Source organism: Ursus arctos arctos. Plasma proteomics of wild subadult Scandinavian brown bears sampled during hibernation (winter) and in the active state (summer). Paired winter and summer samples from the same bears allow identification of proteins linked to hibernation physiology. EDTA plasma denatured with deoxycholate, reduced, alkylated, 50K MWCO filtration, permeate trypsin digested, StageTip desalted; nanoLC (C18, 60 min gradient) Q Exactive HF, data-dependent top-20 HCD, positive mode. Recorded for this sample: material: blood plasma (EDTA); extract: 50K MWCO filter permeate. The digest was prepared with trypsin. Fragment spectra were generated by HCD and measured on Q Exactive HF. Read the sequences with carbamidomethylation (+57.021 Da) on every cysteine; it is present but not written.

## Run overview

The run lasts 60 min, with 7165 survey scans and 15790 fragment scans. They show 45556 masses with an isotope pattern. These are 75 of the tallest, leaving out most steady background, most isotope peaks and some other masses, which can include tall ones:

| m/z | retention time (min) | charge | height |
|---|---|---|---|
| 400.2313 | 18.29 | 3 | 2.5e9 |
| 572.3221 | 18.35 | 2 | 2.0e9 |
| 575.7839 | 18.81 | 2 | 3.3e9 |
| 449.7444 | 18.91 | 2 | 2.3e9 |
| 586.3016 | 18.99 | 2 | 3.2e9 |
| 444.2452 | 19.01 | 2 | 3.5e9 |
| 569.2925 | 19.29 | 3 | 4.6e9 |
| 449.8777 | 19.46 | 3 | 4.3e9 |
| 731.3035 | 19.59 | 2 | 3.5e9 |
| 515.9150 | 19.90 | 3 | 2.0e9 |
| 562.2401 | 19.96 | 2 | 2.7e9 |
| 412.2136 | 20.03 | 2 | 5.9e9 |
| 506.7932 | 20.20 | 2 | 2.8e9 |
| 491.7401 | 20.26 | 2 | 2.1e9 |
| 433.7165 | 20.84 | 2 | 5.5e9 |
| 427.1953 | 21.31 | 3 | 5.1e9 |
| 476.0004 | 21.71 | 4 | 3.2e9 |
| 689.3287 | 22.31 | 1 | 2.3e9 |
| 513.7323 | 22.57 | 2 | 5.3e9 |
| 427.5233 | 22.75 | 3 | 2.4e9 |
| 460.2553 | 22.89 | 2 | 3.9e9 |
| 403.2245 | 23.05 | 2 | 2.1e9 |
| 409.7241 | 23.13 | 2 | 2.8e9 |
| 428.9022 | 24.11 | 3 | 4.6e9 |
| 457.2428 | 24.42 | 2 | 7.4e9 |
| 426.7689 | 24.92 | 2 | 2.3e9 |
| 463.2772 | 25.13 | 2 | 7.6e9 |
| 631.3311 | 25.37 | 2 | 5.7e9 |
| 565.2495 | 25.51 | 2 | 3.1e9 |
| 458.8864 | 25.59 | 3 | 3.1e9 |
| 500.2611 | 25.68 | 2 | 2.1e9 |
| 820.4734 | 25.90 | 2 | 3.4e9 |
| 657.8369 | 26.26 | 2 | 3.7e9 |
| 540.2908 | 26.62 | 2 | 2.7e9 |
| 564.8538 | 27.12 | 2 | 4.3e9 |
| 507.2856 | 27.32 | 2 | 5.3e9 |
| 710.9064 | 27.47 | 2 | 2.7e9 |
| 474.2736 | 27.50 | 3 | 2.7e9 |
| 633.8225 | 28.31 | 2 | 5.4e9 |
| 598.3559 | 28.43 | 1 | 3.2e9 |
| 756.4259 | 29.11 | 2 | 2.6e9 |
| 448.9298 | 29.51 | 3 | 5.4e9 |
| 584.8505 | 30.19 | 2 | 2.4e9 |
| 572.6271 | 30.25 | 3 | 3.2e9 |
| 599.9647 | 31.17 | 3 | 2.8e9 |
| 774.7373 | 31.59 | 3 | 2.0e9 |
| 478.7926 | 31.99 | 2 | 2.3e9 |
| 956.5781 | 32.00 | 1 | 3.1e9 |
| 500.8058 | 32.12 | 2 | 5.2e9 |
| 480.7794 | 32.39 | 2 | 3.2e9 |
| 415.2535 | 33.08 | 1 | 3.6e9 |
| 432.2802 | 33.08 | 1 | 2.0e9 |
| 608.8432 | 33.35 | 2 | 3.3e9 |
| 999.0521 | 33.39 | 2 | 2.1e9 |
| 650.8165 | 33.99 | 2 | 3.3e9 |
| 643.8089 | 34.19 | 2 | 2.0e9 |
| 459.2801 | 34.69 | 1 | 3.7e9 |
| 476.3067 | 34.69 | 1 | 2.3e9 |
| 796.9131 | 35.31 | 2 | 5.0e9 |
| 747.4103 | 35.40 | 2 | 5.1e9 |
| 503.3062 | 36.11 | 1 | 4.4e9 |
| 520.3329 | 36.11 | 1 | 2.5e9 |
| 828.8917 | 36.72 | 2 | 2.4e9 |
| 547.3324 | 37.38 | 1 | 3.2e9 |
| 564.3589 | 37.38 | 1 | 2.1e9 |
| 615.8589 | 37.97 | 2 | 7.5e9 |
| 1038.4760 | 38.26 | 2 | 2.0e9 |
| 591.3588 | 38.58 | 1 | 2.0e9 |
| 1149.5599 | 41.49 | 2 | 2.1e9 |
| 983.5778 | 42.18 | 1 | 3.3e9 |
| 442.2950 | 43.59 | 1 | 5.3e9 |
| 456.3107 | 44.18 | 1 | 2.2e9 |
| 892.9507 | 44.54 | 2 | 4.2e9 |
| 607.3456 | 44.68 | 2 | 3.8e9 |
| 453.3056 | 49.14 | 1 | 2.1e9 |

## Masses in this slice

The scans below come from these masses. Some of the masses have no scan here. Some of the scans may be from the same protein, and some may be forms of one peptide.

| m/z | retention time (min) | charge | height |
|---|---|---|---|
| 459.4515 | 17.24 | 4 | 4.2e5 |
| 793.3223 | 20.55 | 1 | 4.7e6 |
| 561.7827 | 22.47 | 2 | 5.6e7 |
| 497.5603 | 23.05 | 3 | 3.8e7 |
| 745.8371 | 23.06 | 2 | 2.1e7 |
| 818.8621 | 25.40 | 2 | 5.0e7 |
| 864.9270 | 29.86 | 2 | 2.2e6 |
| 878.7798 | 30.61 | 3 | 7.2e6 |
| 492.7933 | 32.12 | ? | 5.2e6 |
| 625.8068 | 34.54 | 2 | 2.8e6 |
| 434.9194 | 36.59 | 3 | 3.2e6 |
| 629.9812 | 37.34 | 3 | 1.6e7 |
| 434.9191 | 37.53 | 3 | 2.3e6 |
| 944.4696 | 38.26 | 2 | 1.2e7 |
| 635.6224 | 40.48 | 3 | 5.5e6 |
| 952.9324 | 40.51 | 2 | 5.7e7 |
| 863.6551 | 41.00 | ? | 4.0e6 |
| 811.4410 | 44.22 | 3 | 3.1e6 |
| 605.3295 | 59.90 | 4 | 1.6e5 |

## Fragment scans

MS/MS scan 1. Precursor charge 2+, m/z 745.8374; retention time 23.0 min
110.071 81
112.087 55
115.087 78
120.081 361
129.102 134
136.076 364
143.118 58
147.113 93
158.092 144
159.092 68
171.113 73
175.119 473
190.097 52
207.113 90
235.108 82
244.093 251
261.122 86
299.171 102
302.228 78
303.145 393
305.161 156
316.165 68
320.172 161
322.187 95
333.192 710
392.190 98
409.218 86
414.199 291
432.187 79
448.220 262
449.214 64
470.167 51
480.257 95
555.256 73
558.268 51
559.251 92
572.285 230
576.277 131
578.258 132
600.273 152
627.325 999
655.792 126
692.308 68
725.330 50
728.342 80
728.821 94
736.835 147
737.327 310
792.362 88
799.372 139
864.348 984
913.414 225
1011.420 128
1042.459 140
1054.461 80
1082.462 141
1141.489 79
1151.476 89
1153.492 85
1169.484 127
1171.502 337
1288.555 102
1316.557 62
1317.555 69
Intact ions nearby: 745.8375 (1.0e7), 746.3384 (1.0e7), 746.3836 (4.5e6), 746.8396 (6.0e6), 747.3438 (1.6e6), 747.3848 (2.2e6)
Proposed sequence: YREENGDFASFR
Confidence: secure
Source protein: Histidine-rich glycoprotein (HRG, A0A384D9G8, Ursus maritimus)
Fragment annotation:
112.09 immonium R-NH3
120.08 immonium F
136.08 immonium Y
158.09 y1-NH3
175.12 y1
207.11 int. SF-CO
235.11 int. SF
244.09 int. EN
303.15 b2-NH3
305.16 y2-NH3
320.17 b2
322.19 y2
392.19 y3-NH3
409.22 y3
432.19 b3-NH3
449.21 b3
480.26 y4
578.26 b4
627.33 y5
655.79 y11-NH3^2
692.31 b5
725.33 y6-NH3
736.84 precursor-H2O^2
737.33 precursor-NH3^2
799.37 y7
864.35 b7
913.41 y8
1011.42 b8
1042.46 y9
1054.46 a9
1082.46 b9
1141.49 a10
1151.48 b10-H2O
1153.49 y10-H2O
1169.48 b10
1171.50 y10
1288.56 a11
1316.56 b11
1317.56 b11+i

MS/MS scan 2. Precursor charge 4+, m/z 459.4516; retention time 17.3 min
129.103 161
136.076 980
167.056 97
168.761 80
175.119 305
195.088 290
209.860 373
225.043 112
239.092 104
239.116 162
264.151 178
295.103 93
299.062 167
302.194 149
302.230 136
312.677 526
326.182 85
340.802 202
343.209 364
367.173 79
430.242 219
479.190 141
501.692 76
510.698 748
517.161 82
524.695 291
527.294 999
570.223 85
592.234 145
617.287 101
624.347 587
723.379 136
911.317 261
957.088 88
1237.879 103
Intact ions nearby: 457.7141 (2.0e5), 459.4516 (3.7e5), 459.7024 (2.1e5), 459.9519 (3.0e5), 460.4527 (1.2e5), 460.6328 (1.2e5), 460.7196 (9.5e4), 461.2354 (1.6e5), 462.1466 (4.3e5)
Proposed sequence: THQHSCCHYPPSPAR
Confidence: secure
Source protein: Extracellular matrix protein 1 (ECM1, A0A384CHP2, Ursus maritimus)
Fragment annotation:
136.08 immonium Y
175.12 y1
239.12 b2
264.15 y5^2
312.68 y6^2
326.18 y3-NH3
343.21 y3
367.17 b3
430.24 y4
524.70 b8^2
527.29 y5
624.35 y6
911.32 b7

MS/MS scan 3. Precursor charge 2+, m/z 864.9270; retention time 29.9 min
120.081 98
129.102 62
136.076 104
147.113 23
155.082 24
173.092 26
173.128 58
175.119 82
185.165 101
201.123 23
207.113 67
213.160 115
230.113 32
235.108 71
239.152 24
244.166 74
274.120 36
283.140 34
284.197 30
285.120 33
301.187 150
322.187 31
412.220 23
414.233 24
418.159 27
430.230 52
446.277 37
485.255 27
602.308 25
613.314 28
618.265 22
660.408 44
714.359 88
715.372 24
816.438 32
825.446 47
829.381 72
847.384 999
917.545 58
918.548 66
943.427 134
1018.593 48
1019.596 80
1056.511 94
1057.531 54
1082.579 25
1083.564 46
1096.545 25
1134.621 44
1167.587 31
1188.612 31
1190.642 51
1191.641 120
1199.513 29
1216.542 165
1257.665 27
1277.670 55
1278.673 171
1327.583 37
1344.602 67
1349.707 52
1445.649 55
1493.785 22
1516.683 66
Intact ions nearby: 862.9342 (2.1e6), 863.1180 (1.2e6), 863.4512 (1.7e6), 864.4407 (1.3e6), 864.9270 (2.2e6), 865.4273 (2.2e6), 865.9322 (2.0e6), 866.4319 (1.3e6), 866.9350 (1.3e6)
Proposed sequence: VLATQCLNDTQYFR
Confidence: secure
Source protein: Histidine-rich glycoprotein (HRG, A0A384D9G8, Ursus maritimus)
Fragment annotation:
120.08 immonium F
136.08 immonium Y
175.12 y1
185.17 a2
213.16 b2
284.20 b3
322.19 y2
414.23 int. LATQ
485.26 y3
613.31 y4
714.36 y5
829.38 y6
943.43 y7
1056.51 y8
1199.51 y9-NH3
1216.54 y9
1327.58 y10-NH3
1344.60 y10
1445.65 y11
1516.68 y12

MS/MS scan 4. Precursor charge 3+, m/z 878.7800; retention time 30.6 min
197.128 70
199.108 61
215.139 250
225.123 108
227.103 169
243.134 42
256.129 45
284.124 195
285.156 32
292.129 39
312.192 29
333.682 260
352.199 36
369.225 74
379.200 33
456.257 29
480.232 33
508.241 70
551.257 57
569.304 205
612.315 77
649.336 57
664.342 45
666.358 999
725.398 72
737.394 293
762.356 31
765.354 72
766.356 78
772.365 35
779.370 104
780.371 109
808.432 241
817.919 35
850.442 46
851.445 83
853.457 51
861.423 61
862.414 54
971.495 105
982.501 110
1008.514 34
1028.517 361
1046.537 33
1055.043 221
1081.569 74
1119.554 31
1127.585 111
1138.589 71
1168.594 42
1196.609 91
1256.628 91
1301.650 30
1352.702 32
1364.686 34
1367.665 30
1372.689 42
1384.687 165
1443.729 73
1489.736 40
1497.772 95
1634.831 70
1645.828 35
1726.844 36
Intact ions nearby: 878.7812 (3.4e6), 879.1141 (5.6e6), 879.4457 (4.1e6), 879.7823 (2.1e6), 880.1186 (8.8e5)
Proposed sequence: ELGPEPLTYHIQEVGYAAPP[+15.9949]SPPR
Confidence: probable
Source protein: Extracellular matrix protein 1 (ECM1, A0A384CHP2, Ursus maritimus)
Fragment annotation:
199.11 int. PE-CO
215.14 a2
225.12 b2-H2O
227.10 int. PE
243.13 b2
284.12 int. GPE
285.16 y5^2
292.13 int. GYA
312.19 int. PLT
333.68 y6^2
352.20 y3-NH3
369.23 y3
379.20 b4-H2O
456.26 y4
508.24 b5-H2O
569.30 y5
612.32 int. PLTYH
649.34 y6-NH3
666.36 y6
725.40 int. PLTYHI
737.39 y7
808.43 y8
817.92 y15^2
971.50 y9
1028.52 y10
1046.54 y19-NH3^2
1055.04 y19^2
1119.55 y20^2
1127.59 y11
1196.61 y22^2
1256.63 y12
1367.67 y13-NH3
1384.69 y13
1489.74 b13-H2O
1497.77 y14
1634.83 y15
1645.83 b15-H2O

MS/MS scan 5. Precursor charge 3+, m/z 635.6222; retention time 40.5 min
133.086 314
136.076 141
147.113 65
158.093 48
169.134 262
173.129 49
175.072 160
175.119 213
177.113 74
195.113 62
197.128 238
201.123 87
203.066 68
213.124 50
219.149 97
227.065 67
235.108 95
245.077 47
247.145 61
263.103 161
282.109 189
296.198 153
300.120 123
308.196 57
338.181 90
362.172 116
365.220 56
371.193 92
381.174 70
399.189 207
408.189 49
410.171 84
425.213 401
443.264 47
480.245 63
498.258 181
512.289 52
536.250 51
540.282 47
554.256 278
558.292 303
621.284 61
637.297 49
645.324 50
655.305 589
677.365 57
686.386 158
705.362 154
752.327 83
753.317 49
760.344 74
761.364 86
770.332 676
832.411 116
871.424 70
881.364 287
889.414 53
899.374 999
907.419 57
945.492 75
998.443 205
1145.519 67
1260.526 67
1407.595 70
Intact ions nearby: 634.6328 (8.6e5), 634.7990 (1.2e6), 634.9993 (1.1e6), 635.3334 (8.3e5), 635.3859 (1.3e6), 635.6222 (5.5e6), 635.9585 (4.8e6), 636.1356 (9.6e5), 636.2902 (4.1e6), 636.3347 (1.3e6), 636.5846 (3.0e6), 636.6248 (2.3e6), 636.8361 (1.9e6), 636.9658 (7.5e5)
Proposed sequence: DSPVVFDFVEDTESYR
Confidence: secure
Source protein: Histidine-rich glycoprotein (HRG, A0A384D9G8, Ursus maritimus)
Fragment annotation:
136.08 immonium Y
158.09 y1-NH3
169.13 int. PV-CO
175.07 a2
175.12 y1
197.13 int. PV
203.07 b2
219.15 int. VF-CO
227.07 int. ED-H2O
235.11 int. FD-CO
245.08 int. ED
247.15 int. VF
263.10 int. FD
282.11 b3-H2O
296.20 int. PVV
300.12 b3
338.18 y2
362.17 int. VFD
371.19 a4
381.17 b4-H2O
399.19 b4
408.19 y3-NH3
410.17 int. FDF
425.21 y3
443.26 int. PVVF
480.25 b5-H2O
498.26 b5
536.25 y4-H2O
554.26 y4
558.29 int. PVVFD
637.30 y5-H2O
645.32 b6
655.31 y5
705.36 int. PVVFDF
752.33 y6-H2O
760.34 b7
770.33 y6
881.36 y7-H2O
889.41 b8-H2O
899.37 y7
907.42 b8
998.44 y8
1145.52 y9
1260.53 y10
1407.60 y11

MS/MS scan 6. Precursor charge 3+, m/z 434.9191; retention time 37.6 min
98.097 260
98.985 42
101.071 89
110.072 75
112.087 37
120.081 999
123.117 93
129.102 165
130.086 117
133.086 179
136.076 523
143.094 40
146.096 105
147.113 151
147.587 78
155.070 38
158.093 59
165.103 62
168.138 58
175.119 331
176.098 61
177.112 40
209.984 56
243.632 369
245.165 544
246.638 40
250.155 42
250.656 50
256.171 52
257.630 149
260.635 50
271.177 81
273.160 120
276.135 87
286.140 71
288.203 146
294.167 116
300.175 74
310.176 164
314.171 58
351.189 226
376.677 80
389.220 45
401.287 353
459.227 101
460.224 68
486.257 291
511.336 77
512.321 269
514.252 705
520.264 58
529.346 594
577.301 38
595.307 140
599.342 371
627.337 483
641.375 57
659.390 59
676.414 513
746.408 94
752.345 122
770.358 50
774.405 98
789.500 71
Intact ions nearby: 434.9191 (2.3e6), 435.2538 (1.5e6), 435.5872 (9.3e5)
Proposed sequence: RHGYLFQLLR
Confidence: secure
Source protein: Histidine-rich glycoprotein (HRG, A0A384D9G8, Ursus maritimus)
Fragment annotation:
101.07 immonium Q
110.07 immonium H
112.09 immonium R-NH3
120.08 immonium F
136.08 immonium Y
147.59 b2^2
158.09 y1-NH3
175.12 y1
176.10 b3^2
257.63 b4^2
271.18 y2-NH3
276.14 int. FQ
288.20 y2
294.17 b2
314.17 b5^2
351.19 b3
389.22 int. LFQ
401.29 y3
486.26 a4
511.34 y4-H2O
512.32 y4-NH3
514.25 b4
529.35 y4
599.34 a5
627.34 b5
659.39 y5-NH3
676.41 y5
746.41 a6
774.41 b6
789.50 y6

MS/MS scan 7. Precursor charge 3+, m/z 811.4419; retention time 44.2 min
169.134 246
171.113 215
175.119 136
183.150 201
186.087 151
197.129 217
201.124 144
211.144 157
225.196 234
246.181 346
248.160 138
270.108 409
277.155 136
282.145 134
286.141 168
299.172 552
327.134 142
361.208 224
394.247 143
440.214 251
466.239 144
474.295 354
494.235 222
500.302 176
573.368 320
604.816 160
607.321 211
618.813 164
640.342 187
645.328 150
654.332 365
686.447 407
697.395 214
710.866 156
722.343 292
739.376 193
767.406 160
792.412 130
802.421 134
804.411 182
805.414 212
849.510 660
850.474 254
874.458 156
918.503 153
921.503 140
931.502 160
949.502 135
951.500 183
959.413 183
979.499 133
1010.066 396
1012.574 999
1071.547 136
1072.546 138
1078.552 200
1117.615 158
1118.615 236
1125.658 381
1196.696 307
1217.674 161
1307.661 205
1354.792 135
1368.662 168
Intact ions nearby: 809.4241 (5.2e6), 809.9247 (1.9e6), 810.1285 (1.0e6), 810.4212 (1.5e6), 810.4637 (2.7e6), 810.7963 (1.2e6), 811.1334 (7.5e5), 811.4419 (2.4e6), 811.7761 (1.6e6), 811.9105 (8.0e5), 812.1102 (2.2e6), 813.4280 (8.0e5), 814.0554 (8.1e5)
Proposed sequence: unidentified

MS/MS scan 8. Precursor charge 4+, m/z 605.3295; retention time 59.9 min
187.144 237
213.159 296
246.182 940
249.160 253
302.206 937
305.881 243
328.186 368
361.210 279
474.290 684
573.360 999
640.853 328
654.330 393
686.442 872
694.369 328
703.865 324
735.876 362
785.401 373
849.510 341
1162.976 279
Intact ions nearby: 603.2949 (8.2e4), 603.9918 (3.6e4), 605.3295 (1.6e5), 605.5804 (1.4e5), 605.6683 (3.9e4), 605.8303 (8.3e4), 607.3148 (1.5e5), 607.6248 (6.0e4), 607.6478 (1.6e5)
Proposed sequence: VADAHLDKVESAAVYYLVLDVK
Confidence: probable
Source protein: Histidine-rich glycoprotein (HRG, A0A384D9G8, Ursus maritimus)
Fragment annotation:
213.16 int. LV
246.18 y2
328.19 int. VLD
361.21 y3
474.29 y4
573.36 y5
654.33 b13^2
686.44 y6
703.87 b14^2
785.40 b15^2
849.51 y7

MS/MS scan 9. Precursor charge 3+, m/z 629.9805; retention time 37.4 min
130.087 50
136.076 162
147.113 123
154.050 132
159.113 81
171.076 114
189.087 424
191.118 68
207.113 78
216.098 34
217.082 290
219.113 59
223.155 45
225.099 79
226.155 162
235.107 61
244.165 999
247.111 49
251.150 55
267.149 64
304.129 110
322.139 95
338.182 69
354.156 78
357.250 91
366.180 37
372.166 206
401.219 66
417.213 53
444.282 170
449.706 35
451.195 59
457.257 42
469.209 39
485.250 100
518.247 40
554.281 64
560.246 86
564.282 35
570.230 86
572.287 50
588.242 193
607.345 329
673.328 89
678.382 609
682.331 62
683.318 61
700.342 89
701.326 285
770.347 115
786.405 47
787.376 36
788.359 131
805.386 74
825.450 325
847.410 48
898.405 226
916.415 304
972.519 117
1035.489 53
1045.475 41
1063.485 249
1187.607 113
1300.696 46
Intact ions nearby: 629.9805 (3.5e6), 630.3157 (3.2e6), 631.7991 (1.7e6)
Proposed sequence: SEFSHISQFFAYSLPK
Confidence: secure
Source protein: Histidine-rich glycoprotein (HRG, A0A384D9G8, Ursus maritimus)
Fragment annotation:
130.09 y1-NH3
136.08 immonium Y
147.11 y1
189.09 a2
191.12 int. FA-CO
207.11 int. FS-CO
216.10 int. SQ
217.08 b2
219.11 int. FA
223.16 int. HI-CO
225.10 int. SH
226.16 y2-H2O
235.11 int. FS
244.17 y2
251.15 int. HI
304.13 int. AYS-H2O
322.14 int. AYS
338.18 int. SHI
354.16 int. FSH-H2O
357.25 y3
366.18 int. FFA
372.17 int. FSH
444.28 y4
449.71 b8-H2O^2
469.21 int. FAYS
485.25 int. FSHI
560.25 a5
570.23 b5-H2O
588.24 b5
607.35 y5
673.33 a6
678.38 y6
683.32 b6-H2O
701.33 b6
770.35 b7-H2O
788.36 b7
825.45 y7
898.41 b8-H2O
916.42 b8
972.52 y8
1035.49 a9
1045.48 b9-H2O
1063.49 b9
1187.61 y10
1300.70 y11

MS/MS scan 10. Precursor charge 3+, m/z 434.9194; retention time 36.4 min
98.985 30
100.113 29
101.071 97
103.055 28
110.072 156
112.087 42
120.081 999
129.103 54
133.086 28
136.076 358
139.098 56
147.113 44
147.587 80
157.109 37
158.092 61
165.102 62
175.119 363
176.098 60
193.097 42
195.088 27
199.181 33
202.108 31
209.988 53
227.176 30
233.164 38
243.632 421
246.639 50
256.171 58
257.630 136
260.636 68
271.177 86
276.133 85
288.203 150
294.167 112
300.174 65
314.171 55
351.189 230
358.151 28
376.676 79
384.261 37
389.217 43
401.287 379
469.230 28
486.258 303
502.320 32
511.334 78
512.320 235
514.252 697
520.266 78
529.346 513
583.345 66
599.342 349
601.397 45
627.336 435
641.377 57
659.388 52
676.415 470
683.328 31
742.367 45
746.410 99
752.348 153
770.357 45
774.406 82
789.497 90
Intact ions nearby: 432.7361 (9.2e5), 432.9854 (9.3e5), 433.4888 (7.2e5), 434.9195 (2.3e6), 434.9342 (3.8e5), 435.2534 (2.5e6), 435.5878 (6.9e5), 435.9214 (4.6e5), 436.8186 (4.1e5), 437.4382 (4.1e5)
Same precursor as scan 6. Shared peaks include scan 6's b5^2, b6, y1, y2, y3, y4, y5 and y6.
Proposed sequence: RHGYLFQLLR
Confidence: secure
Source protein: Histidine-rich glycoprotein (HRG, A0A384D9G8, Ursus maritimus)
Fragment annotation:
101.07 immonium Q
110.07 immonium H
112.09 immonium R-NH3
120.08 immonium F
136.08 immonium Y
147.59 b2^2
157.11 y1-H2O
158.09 y1-NH3
175.12 y1
176.10 b3^2
195.09 int. HG
199.18 int. LL-CO
227.18 int. LL
257.63 b4^2
271.18 y2-NH3
276.13 int. FQ
288.20 y2
294.17 b2
314.17 b5^2
351.19 b3
358.15 int. HGY
384.26 y3-NH3
389.22 int. LFQ
401.29 y3
486.26 a4
511.33 y4-H2O
512.32 y4-NH3
514.25 b4
529.35 y4
599.34 a5
627.34 b5
659.39 y5-NH3
676.42 y5
746.41 a6
774.41 b6
789.50 y6

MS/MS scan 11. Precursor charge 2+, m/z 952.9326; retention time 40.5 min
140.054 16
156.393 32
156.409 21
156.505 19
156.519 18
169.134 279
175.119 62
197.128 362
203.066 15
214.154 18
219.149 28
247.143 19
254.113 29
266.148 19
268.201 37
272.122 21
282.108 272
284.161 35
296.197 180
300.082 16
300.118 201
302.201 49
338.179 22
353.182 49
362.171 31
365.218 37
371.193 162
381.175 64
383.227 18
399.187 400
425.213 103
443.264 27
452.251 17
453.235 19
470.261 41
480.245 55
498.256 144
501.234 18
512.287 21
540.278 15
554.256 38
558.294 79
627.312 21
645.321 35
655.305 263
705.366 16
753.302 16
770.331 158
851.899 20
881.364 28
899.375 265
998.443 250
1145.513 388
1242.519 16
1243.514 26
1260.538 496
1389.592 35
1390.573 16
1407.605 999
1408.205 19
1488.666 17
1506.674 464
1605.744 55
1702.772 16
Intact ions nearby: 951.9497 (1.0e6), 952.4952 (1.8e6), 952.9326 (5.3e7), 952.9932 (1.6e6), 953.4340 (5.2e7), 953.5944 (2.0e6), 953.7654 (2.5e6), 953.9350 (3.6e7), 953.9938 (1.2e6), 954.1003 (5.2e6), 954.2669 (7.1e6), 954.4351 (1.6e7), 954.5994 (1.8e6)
The same neutral mass as scan 5, in a different charge state and at about the same time. Shared peaks include that scan's y4, y5, y6, y7, y8, y9, y10 and y11.
Proposed sequence: DSPVVFDFVEDTESYR
Confidence: secure
Source protein: Histidine-rich glycoprotein (HRG, A0A384D9G8, Ursus maritimus)
Fragment annotation:
169.13 int. PV-CO
175.12 y1
197.13 int. PV
203.07 b2
219.15 int. VF-CO
247.14 int. VF
266.15 int. SPV-H2O
272.12 a3
282.11 b3-H2O
284.16 int. SPV
296.20 int. PVV
300.12 b3
338.18 y2
362.17 int. VFD
371.19 a4
381.18 b4-H2O
383.23 int. SPVV
399.19 b4
425.21 y3
443.26 int. PVVF
470.26 a5
480.25 b5-H2O
498.26 b5
554.26 y4
558.29 int. PVVFD
627.31 b6-H2O
645.32 b6
655.31 y5
753.30 y6-NH3
770.33 y6
851.90 y14^2
881.36 y7-H2O
899.38 y7
998.44 y8
1145.51 y9
1242.52 y10-H2O
1243.51 y10-NH3
1260.54 y10
1389.59 y11-H2O
1390.57 y11-NH3
1407.61 y11
1488.67 y12-H2O
1506.67 y12
1605.74 y13

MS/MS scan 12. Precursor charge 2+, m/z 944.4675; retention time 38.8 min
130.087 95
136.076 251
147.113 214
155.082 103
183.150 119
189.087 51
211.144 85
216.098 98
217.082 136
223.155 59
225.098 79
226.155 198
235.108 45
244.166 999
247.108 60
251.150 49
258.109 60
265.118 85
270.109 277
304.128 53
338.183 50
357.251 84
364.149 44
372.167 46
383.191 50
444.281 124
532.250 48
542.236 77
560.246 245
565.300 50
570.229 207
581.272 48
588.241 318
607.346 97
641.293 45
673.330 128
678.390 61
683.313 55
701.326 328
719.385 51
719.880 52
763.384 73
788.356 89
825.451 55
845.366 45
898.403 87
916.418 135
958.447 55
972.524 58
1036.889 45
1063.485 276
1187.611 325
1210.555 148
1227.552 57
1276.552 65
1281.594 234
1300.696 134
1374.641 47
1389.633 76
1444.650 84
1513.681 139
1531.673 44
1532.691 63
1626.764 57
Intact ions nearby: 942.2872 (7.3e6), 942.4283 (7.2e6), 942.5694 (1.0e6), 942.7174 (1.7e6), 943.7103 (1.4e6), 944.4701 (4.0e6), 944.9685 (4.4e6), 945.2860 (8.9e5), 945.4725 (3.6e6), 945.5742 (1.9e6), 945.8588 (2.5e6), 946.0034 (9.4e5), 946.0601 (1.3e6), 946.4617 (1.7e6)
The same neutral mass as scan 9, at another charge. The peaks in common include that scan's y3, y4, y5, y6, y7, y8, y10 and y11.
Proposed sequence: SEFSHISQFFAYSLPK
Confidence: secure
Source protein: Histidine-rich glycoprotein (HRG, A0A384D9G8, Ursus maritimus)
Fragment annotation:
130.09 y1-NH3
136.08 immonium Y
147.11 y1
183.15 int. LP-CO
189.09 a2
211.14 int. LP
216.10 int. SQ
217.08 b2
223.16 int. HI-CO
225.10 int. SH
226.16 y2-H2O
235.11 int. FS
244.17 y2
251.15 int. HI
338.18 int. SHI
357.25 y3
364.15 b3
372.17 int. FSH
444.28 y4
532.25 b9^2
560.25 a5
570.23 b5-H2O
588.24 b5
607.35 y5
641.29 b11^2
673.33 a6
678.39 y6
683.31 b6-H2O
701.33 b6
719.39 y12^2
719.88 y12^2+i
788.36 b7
825.45 y7
898.40 b8-H2O
916.42 b8
972.52 y8
1063.49 b9
1187.61 y10
1210.56 b10
1281.59 b11
1300.70 y11
1444.65 b12
1513.68 b13-H2O
1531.67 b13
1626.76 b14-H2O

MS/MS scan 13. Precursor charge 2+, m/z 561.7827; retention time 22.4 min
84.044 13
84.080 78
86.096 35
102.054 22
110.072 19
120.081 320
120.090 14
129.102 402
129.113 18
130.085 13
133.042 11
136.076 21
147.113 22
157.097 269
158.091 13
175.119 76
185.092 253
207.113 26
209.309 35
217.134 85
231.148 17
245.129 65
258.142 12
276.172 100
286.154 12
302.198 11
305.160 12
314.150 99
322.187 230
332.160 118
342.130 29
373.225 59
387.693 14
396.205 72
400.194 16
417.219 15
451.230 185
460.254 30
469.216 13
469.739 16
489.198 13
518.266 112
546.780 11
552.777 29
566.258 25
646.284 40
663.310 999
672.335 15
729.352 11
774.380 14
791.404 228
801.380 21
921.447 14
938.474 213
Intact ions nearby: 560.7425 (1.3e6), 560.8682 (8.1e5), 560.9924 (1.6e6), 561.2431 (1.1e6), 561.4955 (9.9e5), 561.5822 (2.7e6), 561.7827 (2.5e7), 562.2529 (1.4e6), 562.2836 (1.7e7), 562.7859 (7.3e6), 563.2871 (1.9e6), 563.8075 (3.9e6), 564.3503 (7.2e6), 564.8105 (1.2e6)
Proposed sequence: SPFKPDEFR
Confidence: secure
Source protein: Histidine-rich glycoprotein (HRG, A0A384D9G8, Ursus maritimus)
Fragment annotation:
84.04 immonium E-H2O
84.08 immonium K-NH3
102.05 immonium E
120.08 immonium F
129.11 immonium R
157.10 a2
158.09 y1-NH3
175.12 y1
185.09 b2
217.13 int. PF-CO
245.13 int. PF
276.17 int. FK
305.16 y2-NH3
314.15 b3-H2O
322.19 y2
332.16 b3
342.13 int. PDE
373.23 int. PFK
387.69 y6-NH3^2
396.21 y6^2
451.23 y3
460.25 b4
469.74 y7^2
489.20 int. PDEF
518.27 y8^2
552.78 precursor-H2O^2
566.26 y4
646.28 y5-NH3
663.31 y5
672.34 b6
774.38 y6-NH3
791.40 y6
801.38 b7
921.45 y7-NH3
938.47 y7

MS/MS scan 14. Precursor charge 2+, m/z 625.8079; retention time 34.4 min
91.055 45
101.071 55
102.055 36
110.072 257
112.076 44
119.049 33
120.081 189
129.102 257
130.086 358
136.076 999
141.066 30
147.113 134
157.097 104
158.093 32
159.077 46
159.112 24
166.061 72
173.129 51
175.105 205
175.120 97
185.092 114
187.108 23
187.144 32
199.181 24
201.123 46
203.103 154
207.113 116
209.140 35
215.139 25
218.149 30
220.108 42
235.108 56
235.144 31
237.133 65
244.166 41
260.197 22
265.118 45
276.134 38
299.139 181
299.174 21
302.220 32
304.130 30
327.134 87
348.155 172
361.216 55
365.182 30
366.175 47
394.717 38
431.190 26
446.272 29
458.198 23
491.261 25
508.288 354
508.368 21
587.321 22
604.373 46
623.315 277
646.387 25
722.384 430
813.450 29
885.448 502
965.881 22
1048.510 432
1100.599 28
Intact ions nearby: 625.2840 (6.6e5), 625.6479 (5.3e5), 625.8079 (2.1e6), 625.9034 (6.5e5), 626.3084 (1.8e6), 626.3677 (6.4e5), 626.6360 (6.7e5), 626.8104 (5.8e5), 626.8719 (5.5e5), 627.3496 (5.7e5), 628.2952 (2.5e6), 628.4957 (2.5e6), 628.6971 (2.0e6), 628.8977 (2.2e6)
Proposed sequence: TTYYVDFSVR
Confidence: secure
Source protein: Histidine-rich glycoprotein (HRG, A0A384D9G8, Ursus maritimus)
Fragment annotation:
120.08 immonium F
136.08 immonium Y
158.09 y1-NH3
159.11 int. SV-CO
175.11 a2
175.12 y1
185.09 b2-H2O
187.11 int. SV
203.10 b2
207.11 int. FS-CO
235.11 int. FS
265.12 int. TY
299.14 int. YY-CO
327.13 int. YY
348.16 b3-H2O
361.22 y3
491.26 y4-NH3
508.29 y4
623.32 y5
722.38 y6
885.45 y7
1048.51 y8

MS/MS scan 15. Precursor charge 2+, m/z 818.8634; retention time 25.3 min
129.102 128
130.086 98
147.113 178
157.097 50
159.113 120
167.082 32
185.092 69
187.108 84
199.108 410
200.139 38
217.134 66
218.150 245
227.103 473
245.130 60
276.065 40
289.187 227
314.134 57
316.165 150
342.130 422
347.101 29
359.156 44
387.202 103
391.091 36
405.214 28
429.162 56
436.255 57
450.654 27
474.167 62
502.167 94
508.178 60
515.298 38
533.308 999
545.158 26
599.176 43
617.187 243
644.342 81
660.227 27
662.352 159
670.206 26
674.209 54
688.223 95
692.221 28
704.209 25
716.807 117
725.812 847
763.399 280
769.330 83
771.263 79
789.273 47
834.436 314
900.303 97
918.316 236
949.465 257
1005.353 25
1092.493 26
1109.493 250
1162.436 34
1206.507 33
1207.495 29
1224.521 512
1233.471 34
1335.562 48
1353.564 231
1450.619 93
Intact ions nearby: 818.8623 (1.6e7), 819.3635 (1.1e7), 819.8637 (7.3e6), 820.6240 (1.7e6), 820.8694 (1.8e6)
Proposed sequence: VSPEDCDATEPFAAK
Confidence: secure
Source protein: Histidine-rich glycoprotein (HRG, A0A384D9G8, Ursus maritimus)
Fragment annotation:
129.10 y1-H2O
130.09 y1-NH3
147.11 y1
157.10 int. SP-CO
159.11 a2
167.08 int. SP-H2O
185.09 int. SP
187.11 b2
199.11 int. PE-CO
200.14 y2-H2O
217.13 int. PF-CO
218.15 y2
227.10 int. PE
245.13 int. PF
276.07 int. DC
289.19 y3
314.13 int. SPE
316.17 int. PFA
342.13 int. PED
347.10 int. CDA
387.20 int. PFAA
391.09 int. DCD
429.16 int. SPED
436.26 y4
533.31 y5
617.19 int. PEDCD
644.34 y6-H2O
662.35 y6
688.22 int. PEDCDA
716.81 y13-H2O^2
725.81 y13^2
763.40 y7
769.33 y14^2
834.44 y8
949.47 y9
1109.49 y10
1206.51 y11-H2O
1207.50 y11-NH3
1224.52 y11
1335.56 y12-H2O
1353.56 y12
1450.62 y13

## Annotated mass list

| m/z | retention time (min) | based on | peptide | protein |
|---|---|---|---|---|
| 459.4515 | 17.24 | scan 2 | THQHSCCHYPPSPAR | ECM1 |
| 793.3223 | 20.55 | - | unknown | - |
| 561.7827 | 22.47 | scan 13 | SPFKPDEFR | HRG |
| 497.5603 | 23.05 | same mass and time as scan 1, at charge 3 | YREENGDFASFR | HRG |
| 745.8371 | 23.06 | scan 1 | YREENGDFASFR | HRG |
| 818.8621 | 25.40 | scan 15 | VSPEDCDATEPFAAK | HRG |
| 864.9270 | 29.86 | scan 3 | VLATQCLNDTQYFR | HRG |
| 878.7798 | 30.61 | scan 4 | ELGPEPLTYHIQEVGYAAPP[+15.9949]SPPR | ECM1 |
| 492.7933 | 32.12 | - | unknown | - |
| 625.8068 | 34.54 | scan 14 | TTYYVDFSVR | HRG |
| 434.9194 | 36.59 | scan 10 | RHGYLFQLLR | HRG |
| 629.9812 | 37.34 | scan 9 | SEFSHISQFFAYSLPK | HRG |
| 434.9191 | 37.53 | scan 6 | RHGYLFQLLR | HRG |
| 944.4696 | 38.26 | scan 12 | SEFSHISQFFAYSLPK | HRG |
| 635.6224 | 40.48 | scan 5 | DSPVVFDFVEDTESYR | HRG |
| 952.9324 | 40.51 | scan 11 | DSPVVFDFVEDTESYR | HRG |
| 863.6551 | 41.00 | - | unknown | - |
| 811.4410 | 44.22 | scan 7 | unknown | - |
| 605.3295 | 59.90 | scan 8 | VADAHLDKVESAAVYYLVLDVK | HRG |

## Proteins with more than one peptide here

- Scans 1, 3, 5, 6, 8, 9, 10, 11, 12, 13, 14 and 15: 9 peptides of Histidine-rich glycoprotein (HRG, A0A384D9G8, Ursus maritimus). These scans cover residues 22-36, 46-77, 110-123, 143-158, 168-179, 195-204, 273-281 and 537-552 of its 552 residues.
- Scans 2 and 4: 2 peptides of Extracellular matrix protein 1 (ECM1, A0A384CHP2, Ursus maritimus). These scans cover residues 32-55 and 380-394 of its 542 residues.